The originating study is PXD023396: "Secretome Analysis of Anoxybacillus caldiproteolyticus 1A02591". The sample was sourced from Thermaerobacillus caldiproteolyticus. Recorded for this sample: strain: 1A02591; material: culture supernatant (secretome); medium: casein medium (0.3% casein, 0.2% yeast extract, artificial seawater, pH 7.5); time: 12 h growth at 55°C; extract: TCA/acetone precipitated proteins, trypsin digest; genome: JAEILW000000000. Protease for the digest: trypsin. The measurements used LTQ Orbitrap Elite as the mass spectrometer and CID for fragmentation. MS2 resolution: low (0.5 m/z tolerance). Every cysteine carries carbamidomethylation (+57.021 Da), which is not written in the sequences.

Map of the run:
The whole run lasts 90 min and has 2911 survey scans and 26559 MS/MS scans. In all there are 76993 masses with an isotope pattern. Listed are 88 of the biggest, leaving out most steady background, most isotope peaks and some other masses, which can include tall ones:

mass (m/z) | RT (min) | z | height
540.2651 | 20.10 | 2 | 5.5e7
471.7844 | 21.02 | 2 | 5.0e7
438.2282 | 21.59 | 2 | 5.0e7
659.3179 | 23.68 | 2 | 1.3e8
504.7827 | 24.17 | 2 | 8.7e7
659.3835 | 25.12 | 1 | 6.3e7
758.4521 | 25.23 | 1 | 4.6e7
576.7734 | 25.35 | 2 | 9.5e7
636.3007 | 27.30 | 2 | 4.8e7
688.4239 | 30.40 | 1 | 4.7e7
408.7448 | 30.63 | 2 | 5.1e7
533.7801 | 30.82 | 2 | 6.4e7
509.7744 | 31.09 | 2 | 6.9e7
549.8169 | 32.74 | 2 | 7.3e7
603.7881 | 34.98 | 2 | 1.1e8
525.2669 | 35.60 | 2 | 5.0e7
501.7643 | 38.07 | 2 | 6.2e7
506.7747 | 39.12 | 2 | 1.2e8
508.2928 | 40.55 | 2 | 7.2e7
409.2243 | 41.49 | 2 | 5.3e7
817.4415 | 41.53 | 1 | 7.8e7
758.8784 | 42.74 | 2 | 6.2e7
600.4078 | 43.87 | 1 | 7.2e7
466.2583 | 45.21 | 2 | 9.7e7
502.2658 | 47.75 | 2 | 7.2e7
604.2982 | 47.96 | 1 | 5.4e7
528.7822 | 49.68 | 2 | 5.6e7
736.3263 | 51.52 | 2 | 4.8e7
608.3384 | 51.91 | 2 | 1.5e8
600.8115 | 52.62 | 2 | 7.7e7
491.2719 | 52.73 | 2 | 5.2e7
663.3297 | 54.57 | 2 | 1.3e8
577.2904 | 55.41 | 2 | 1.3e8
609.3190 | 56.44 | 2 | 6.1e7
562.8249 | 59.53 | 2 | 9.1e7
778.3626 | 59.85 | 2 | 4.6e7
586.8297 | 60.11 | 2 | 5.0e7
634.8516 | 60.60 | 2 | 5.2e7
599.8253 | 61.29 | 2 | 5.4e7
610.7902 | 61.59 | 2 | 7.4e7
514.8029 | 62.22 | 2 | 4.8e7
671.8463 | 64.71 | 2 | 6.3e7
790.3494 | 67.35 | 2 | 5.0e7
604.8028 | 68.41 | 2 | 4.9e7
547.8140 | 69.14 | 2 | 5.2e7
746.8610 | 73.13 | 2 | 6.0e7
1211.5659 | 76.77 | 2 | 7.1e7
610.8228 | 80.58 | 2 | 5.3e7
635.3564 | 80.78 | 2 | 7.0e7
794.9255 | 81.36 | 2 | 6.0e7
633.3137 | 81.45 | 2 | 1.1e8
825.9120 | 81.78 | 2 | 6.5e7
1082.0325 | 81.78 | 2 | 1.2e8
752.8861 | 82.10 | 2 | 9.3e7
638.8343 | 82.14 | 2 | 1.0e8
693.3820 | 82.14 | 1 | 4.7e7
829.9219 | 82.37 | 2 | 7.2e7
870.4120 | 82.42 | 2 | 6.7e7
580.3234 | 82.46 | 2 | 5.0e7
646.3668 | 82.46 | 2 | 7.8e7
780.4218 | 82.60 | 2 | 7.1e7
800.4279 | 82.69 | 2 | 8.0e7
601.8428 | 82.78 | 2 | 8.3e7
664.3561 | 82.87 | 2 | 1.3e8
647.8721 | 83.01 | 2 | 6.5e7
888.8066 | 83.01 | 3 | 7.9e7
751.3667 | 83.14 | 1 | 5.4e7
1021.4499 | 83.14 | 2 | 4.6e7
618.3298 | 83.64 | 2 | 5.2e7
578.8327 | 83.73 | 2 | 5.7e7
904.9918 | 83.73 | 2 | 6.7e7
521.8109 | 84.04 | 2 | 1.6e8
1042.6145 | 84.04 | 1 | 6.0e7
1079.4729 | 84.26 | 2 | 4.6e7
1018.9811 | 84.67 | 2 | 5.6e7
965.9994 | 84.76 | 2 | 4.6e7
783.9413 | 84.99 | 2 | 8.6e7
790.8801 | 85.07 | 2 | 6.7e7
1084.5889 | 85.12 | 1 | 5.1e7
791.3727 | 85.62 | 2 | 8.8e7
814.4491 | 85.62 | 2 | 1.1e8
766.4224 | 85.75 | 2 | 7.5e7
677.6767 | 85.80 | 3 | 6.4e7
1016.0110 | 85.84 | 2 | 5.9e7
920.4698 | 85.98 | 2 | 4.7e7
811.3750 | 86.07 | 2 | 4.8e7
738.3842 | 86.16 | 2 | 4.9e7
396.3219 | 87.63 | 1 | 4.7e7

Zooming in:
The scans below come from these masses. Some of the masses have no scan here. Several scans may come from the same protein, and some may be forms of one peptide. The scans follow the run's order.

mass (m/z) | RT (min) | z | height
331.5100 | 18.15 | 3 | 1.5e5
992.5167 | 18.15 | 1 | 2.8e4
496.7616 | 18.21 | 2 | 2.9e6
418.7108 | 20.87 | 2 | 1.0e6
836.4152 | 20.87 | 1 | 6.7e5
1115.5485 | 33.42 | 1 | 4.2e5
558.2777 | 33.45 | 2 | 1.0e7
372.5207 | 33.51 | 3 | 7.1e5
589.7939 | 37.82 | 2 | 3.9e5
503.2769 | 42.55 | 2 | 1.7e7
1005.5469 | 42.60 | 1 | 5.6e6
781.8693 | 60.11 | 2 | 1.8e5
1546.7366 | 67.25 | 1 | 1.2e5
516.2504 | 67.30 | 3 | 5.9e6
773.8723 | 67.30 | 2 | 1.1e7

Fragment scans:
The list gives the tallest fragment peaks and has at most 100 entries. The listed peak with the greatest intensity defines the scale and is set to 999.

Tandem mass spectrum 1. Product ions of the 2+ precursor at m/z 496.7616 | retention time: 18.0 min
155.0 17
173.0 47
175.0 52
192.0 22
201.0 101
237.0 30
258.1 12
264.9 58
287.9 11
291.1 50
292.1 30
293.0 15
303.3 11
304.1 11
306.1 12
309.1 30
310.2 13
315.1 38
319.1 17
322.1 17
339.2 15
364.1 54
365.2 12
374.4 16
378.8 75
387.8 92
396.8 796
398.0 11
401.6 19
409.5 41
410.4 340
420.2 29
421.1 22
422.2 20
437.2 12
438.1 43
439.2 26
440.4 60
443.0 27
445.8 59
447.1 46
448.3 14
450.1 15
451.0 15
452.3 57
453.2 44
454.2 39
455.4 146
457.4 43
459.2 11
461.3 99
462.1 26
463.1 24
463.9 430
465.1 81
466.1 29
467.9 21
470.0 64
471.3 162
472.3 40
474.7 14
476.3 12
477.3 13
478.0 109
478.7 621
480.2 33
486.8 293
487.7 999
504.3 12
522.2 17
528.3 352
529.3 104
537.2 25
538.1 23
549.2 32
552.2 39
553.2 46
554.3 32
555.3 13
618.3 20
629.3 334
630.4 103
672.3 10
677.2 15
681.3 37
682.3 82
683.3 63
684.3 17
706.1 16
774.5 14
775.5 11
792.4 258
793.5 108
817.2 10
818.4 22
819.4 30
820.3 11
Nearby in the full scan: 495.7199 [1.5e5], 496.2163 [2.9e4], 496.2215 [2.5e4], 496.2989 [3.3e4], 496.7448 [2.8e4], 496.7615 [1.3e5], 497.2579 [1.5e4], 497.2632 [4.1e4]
Peptide call: AEYTGPAKR (prob. 99%)
Protein: Citrate synthase (HNR31_000537, A0A7V9Z4C9, Thermaerobacillus caldiproteolyticus)
Assignments:
- a2, 173.0
- y1, 175.0
- b2, 201.0
- b3, 364.1
- b3 13C, 365.2
- y7-18^2+, 387.8
- y7^2+, 396.8
- y8^2+, 461.3
- y4, 471.3
- y4 13C, 472.3
- precursor-18^2+, 487.7
- y5, 528.3
- y5 13C, 529.3
- y6, 629.3
- y6 13C, 630.4
- y7, 792.4
- y7 13C, 793.5
- b8, 818.4

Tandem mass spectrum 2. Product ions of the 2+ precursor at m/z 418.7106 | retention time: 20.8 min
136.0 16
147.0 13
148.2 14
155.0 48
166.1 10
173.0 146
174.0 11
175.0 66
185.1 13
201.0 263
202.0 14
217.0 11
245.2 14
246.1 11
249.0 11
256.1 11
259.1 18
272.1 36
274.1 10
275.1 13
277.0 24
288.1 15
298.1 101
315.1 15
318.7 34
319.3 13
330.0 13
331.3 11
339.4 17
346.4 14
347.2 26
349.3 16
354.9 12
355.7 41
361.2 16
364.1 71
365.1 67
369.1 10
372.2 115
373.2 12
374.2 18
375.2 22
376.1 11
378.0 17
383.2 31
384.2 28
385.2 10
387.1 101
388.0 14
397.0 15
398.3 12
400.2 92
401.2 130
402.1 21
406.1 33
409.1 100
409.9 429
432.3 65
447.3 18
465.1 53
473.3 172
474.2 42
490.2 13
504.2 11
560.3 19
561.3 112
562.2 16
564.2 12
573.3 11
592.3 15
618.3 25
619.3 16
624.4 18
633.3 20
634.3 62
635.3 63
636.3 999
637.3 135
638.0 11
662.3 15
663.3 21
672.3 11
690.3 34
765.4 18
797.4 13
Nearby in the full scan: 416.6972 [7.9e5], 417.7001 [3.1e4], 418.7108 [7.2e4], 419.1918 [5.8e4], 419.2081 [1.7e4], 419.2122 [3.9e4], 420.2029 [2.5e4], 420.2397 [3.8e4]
Relative to scan 1, the neutral mass is about 156.10 Da lighter. Shared peaks include scan 1's b2 and b3. Shifted by that mass, divided by the ion's charge: scan 1's y5 to 372.2 (y4 here), y6 to 473.3 (y5 here), y7 to 636.3 (y6 here), y7^2+ to 318.7 (y6^2+ here), y8^2+ to 383.2 (y7^2+ here).
Peptide call: AEYTGPAK (prob. 99%)
Protein: Citrate synthase (HNR31_000537, A0A7V9Z4C9, Thermaerobacillus caldiproteolyticus)
Assignments:
- a2, 173.0
- b2, 201.0
- y3-17, 298.1
- y6^2+, 318.7
- b3, 364.1
- y4, 372.2
- y4 13C, 373.2
- y7^2+, 383.2
- precursor-18^2+, 409.9
- b4, 465.1
- y5, 473.3
- y5 13C, 474.2
- y6-18, 618.3
- y6, 636.3
- y6 13C, 637.3
- b7, 690.3

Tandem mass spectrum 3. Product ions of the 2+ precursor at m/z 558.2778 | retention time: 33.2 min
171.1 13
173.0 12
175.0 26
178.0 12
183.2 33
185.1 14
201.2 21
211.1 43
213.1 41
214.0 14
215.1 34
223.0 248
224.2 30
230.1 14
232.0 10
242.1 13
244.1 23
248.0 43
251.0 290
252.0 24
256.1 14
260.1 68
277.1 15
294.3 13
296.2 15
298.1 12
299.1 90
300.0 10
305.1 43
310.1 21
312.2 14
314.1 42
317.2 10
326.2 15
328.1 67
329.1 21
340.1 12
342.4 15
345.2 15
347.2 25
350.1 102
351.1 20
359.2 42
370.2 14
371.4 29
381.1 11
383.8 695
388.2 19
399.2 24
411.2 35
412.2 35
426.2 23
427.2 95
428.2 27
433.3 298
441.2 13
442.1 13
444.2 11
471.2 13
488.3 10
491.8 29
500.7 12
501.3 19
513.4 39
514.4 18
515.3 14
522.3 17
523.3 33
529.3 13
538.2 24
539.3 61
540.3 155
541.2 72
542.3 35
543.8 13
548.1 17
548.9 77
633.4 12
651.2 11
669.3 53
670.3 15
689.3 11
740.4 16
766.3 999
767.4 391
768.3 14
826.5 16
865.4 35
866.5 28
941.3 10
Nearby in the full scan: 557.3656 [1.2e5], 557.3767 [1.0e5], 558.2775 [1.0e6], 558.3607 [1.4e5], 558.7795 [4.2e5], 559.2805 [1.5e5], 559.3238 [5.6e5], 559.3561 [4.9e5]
Peptide call: SYVPIEHRD (prob. 99%)
Protein: Citrate synthase (HNR31_000537, A0A7V9Z4C9, Thermaerobacillus caldiproteolyticus)
Assignments:
- a2, 223.0
- b2, 251.0
- b3, 350.1
- b3 13C, 351.1
- y6^2+, 383.8
- y3, 427.2
- y3 13C, 428.2
- y7^2+, 433.3
- y4-18, 538.2
- y5, 669.3
- y5 13C, 670.3
- y6, 766.3
- y6 13C, 767.4
- y7, 865.4

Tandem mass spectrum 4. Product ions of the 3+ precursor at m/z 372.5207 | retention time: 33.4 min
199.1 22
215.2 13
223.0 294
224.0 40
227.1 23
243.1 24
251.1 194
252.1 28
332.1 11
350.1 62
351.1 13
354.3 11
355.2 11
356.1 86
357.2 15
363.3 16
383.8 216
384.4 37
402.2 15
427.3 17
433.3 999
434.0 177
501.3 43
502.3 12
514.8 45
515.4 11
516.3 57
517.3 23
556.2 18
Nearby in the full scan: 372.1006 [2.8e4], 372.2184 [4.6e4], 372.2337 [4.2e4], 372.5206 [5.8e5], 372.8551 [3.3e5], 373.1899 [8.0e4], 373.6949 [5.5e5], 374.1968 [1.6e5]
Same neutral mass as scan 3, at another charge and at about the same time. Recurring here: scan 3's b2, b3, y6^2+ and y7^2+.
Peptide call: SYVPIEHRD (prob. 99%)
Protein: Citrate synthase (HNR31_000537, A0A7V9Z4C9, Thermaerobacillus caldiproteolyticus)
Assignments:
- a2, 223.0
- b2, 251.1
- b3, 350.1
- b3 13C, 351.1
- y6^2+, 383.8
- y7^2+, 433.3
- y8^2+, 514.8

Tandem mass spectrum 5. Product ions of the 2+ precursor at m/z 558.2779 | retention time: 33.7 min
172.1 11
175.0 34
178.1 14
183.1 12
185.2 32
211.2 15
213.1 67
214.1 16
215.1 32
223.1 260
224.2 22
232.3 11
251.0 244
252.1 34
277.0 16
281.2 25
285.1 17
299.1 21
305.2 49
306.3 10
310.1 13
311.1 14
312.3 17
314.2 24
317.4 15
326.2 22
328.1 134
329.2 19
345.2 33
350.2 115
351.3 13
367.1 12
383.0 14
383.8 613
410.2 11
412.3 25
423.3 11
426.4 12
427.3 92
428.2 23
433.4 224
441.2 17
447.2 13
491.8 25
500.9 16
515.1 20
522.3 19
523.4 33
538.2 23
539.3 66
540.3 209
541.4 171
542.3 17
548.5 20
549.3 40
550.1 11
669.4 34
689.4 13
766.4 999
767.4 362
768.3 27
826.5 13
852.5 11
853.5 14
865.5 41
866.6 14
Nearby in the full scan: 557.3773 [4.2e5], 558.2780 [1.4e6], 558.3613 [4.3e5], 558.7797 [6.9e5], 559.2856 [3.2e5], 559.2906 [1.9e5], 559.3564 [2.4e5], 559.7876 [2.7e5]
The same precursor as scan 3. Shared peaks include scan 3's b2, b3, y3, y5, y6, y6^2+, y7 and y7^2+.
Peptide call: SYVPIEHRD (prob. 99%)
Protein: Citrate synthase (HNR31_000537, A0A7V9Z4C9, Thermaerobacillus caldiproteolyticus)
Assignments:
- a2, 223.1
- b2, 251.0
- b3, 350.2
- b3 13C, 351.3
- y6^2+, 383.8
- y3, 427.3
- y3 13C, 428.2
- y7^2+, 433.4
- y4-18, 538.2
- y4-17, 539.3
- precursor-18^2+, 549.3
- y5, 669.4
- y6, 766.4
- y6 13C, 767.4
- y7, 865.5
- y7 13C, 866.6

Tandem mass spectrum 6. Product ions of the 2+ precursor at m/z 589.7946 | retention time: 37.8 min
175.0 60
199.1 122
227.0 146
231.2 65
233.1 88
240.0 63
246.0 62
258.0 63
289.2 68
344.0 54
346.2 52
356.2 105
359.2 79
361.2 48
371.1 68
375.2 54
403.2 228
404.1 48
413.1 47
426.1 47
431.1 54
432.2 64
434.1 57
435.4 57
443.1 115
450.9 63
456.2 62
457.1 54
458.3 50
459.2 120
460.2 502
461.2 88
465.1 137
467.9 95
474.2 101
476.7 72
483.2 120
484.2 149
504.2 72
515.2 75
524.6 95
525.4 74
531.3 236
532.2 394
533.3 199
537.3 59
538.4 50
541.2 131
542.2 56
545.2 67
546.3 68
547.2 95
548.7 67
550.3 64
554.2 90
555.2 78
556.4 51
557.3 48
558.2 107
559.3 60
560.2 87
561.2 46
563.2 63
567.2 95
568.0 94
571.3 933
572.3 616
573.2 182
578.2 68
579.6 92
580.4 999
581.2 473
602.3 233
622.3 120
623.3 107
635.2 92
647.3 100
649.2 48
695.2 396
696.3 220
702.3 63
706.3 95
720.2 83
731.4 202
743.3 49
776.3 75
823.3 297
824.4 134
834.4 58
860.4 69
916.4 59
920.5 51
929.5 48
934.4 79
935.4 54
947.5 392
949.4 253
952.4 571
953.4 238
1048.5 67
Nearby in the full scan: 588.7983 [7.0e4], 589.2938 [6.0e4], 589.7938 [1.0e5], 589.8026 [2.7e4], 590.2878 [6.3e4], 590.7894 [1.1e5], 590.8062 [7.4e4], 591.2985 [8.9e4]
Peptide call: ILEQYENNR (prob. 99%)
Protein: Citrate synthase (HNR31_000537, A0A7V9Z4C9, Thermaerobacillus caldiproteolyticus)
Assignments:
- y1, 175.0
- a2, 199.1
- b2, 227.0
- y2, 289.2
- b3, 356.2
- y3, 403.2
- y3 13C, 404.1
- a4, 456.2
- y7^2+, 476.7
- b4, 484.2
- y4-17, 515.2
- y4, 532.2
- precursor-18^2+, 580.4
- b5, 647.3
- y5, 695.2
- y5 13C, 696.3
- b6, 776.3
- y6, 823.3
- y6 13C, 824.4
- y7-18, 934.4
- y7, 952.4
- y7 13C, 953.4
- y8-17, 1048.5

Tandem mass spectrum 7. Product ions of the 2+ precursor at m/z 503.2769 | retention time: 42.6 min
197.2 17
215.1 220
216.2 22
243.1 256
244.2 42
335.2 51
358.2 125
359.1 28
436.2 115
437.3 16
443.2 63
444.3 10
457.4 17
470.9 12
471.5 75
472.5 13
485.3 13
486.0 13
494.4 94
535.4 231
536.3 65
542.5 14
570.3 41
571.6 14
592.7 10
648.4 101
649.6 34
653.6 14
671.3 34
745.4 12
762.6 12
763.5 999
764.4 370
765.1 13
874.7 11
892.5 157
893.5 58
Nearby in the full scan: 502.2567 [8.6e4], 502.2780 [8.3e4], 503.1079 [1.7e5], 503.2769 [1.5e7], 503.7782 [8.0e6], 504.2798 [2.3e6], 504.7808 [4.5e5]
Peptide call: IEDIVTSTK (prob. 99%)
Protein: Citrate synthase (HNR31_000537, A0A7V9Z4C9, Thermaerobacillus caldiproteolyticus)
Assignments:
- a2, 215.1
- b2, 243.1
- y3, 335.2
- b3, 358.2
- b3 13C, 359.1
- y4, 436.2
- y4 13C, 437.3
- a4, 443.2
- precursor-18^2+, 494.4
- y5, 535.4
- y5 13C, 536.3
- b5, 570.3
- y6, 648.4
- y6 13C, 649.6
- b6, 671.3
- y7, 763.5
- y7 13C, 764.4
- y8, 892.5
- y8 13C, 893.5

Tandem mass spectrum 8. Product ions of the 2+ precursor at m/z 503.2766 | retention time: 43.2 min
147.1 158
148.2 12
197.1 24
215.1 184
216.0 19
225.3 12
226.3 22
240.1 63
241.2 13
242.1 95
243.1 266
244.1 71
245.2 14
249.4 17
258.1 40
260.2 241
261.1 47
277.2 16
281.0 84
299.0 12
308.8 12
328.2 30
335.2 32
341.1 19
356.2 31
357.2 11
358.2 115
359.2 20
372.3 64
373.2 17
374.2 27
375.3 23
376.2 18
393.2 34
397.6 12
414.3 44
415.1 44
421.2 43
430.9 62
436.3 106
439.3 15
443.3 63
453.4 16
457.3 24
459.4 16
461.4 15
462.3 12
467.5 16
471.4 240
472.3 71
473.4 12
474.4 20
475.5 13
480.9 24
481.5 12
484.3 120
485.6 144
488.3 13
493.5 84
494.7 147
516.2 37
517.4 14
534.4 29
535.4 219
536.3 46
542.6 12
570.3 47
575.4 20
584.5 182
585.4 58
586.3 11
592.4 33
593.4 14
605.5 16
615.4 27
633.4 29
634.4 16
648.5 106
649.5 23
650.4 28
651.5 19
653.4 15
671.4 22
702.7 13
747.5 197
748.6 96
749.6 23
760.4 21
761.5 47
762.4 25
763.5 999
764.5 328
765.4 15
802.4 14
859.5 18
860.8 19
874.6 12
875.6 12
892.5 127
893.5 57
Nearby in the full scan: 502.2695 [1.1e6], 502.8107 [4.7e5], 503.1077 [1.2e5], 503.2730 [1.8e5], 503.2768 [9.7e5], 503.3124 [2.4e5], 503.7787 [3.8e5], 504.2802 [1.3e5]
The same precursor as scan 7. Shared peaks include scan 7's b5, b6, y3, y4, y5, y6, y7 and y8.
Peptide call: IEDIVTSTK (prob. 99%)
Protein: Citrate synthase (HNR31_000537, A0A7V9Z4C9, Thermaerobacillus caldiproteolyticus)
Assignments:
- y1, 147.1
- a2, 215.1
- b2, 243.1
- y3, 335.2
- b3, 358.2
- b3 13C, 359.2
- y4, 436.3
- a4, 443.3
- b4, 471.4
- b4 13C, 472.3
- y5, 535.4
- y5 13C, 536.3
- b5, 570.3
- y6, 648.5
- y6 13C, 649.5
- b6, 671.4
- y7, 763.5
- y7 13C, 764.5
- y8, 892.5
- y8 13C, 893.5

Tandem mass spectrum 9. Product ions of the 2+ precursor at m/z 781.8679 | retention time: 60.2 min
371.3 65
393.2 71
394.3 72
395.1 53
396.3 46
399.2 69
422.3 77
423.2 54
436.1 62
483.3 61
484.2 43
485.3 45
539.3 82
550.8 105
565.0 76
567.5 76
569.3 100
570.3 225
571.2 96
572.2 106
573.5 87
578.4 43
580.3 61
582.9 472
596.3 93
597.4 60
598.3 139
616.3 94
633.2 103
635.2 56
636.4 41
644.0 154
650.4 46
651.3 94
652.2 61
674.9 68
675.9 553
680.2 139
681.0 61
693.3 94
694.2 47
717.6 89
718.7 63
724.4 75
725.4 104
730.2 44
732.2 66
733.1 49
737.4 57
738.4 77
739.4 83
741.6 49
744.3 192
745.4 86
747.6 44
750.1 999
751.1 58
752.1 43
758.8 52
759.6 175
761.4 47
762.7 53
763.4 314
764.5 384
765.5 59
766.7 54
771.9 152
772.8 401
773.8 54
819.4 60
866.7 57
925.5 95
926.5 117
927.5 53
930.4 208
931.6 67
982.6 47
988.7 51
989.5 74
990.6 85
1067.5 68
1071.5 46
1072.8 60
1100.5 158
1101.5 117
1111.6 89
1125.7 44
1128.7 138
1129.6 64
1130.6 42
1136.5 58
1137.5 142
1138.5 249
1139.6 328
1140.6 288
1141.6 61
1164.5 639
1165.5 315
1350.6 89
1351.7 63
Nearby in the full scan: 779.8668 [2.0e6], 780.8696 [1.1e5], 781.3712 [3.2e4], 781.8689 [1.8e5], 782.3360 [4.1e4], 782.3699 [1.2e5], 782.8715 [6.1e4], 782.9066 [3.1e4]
Peptide call: LVGEPHWYEM[Oxidation]SAK (prob. 99%)
Protein: Citrate synthase (HNR31_000537, A0A7V9Z4C9, Thermaerobacillus caldiproteolyticus)
Assignments:
- a4, 371.3
- b4, 399.2
- y9^2+, 582.9
- b6, 633.2
- y11^2+, 675.9
- y12^2+, 725.4
- y6, 744.3
- y6 13C, 745.4
- precursor-18^2+, 772.8
- b7, 819.4
- y7, 930.4
- y7 13C, 931.6
- b8, 982.6
- y8, 1067.5
- b9, 1111.6
- y9, 1164.5
- y9 13C, 1165.5
- y11, 1350.6
- y11 13C, 1351.7

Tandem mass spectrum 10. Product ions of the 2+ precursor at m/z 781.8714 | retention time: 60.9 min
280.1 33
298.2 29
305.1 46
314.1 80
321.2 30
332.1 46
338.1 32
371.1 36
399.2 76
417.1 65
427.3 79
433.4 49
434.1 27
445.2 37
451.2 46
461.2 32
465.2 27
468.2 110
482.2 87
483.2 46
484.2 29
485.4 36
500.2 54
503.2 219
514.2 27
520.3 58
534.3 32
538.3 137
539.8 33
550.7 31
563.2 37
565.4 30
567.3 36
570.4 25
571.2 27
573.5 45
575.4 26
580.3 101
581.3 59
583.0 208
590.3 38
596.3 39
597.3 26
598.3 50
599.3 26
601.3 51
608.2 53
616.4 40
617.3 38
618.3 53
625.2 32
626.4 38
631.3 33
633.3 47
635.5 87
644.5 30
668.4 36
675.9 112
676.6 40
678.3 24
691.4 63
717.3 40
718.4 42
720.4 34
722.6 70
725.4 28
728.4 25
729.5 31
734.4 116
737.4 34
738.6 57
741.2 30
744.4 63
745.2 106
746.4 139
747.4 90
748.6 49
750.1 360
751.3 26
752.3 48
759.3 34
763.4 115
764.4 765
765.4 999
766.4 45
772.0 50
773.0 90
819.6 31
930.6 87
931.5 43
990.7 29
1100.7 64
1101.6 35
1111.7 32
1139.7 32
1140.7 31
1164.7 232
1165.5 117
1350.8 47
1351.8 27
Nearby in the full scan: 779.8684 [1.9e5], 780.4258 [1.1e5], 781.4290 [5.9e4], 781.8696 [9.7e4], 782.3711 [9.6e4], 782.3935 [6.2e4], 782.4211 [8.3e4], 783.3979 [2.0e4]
The same precursor as scan 9. Recurring here: scan 9's b7, b9, y6, y7, y9, y9^2+, y11 and y11^2+.
Peptide call: LVGEPHWYEM[Oxidation]SAK (prob. 90%)
Protein: Citrate synthase (HNR31_000537, A0A7V9Z4C9, Thermaerobacillus caldiproteolyticus)
Assignments:
- y9^2+, 583.0
- b6, 633.3
- y11^2+, 675.9
- y6, 744.4
- precursor-18^2+, 773.0
- b7, 819.6
- y7, 930.6
- y7 13C, 931.5
- b9, 1111.7
- y9, 1164.7
- y11, 1350.8
- y11 13C, 1351.8

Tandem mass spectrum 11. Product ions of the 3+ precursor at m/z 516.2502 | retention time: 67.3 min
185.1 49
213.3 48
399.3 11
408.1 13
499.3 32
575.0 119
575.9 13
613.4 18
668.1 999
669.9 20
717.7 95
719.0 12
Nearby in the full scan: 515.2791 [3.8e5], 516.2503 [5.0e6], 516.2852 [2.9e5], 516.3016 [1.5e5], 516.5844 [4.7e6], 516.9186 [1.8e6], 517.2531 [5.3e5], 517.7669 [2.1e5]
Against scan 9, the neutral mass is about 15.99 Da lighter. The peaks in common include that scan's b4. Moved by the same mass, divided by the ion's charge: that scan's y9^2+ to 575.0, y11^2+ to 668.1, y12^2+ to 717.7.
Peptide call: LVGEPHWYEMSAK (prob. 90%)
Protein: Citrate synthase (HNR31_000537, A0A7V9Z4C9, Thermaerobacillus caldiproteolyticus)
Assignments:
- a2, 185.1
- b2, 213.3
- b4, 399.3
- y9^2+, 575.0
- y11^2+, 668.1
- y12^2+, 717.7

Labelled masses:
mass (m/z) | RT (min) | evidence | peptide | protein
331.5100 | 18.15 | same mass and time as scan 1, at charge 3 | AEYTGPAKR | Citrate synthase (A0A7V9Z4C9)
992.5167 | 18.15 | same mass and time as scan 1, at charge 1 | AEYTGPAKR | Citrate synthase (A0A7V9Z4C9)
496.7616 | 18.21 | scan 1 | AEYTGPAKR | Citrate synthase (A0A7V9Z4C9)
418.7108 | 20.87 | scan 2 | AEYTGPAK | Citrate synthase (A0A7V9Z4C9)
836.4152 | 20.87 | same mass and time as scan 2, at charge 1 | AEYTGPAK | Citrate synthase (A0A7V9Z4C9)
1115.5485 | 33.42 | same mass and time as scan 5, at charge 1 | SYVPIEHRD | Citrate synthase (A0A7V9Z4C9)
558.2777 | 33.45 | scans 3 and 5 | SYVPIEHRD | Citrate synthase (A0A7V9Z4C9)
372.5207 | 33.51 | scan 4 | SYVPIEHRD | Citrate synthase (A0A7V9Z4C9)
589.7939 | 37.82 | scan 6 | ILEQYENNR | Citrate synthase (A0A7V9Z4C9)
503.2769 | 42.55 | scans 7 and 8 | IEDIVTSTK | Citrate synthase (A0A7V9Z4C9)
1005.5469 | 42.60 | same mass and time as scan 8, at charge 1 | IEDIVTSTK | Citrate synthase (A0A7V9Z4C9)
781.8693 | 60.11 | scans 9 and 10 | LVGEPHWYEM[Oxidation]SAK | Citrate synthase (A0A7V9Z4C9)
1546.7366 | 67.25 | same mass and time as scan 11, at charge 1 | LVGEPHWYEMSAK | Citrate synthase (A0A7V9Z4C9)
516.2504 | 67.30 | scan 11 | LVGEPHWYEMSAK | Citrate synthase (A0A7V9Z4C9)
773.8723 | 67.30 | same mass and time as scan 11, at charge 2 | LVGEPHWYEMSAK | Citrate synthase (A0A7V9Z4C9)

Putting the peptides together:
- Scans 1, 2, 3, 4, 5, 6, 7, 8, 9, 10 and 11: 6 peptides of Citrate synthase (HNR31_000537, A0A7V9Z4C9, Thermaerobacillus caldiproteolyticus). These scans cover residues 280-301, 341-349 and 355-372 of its 372 residues.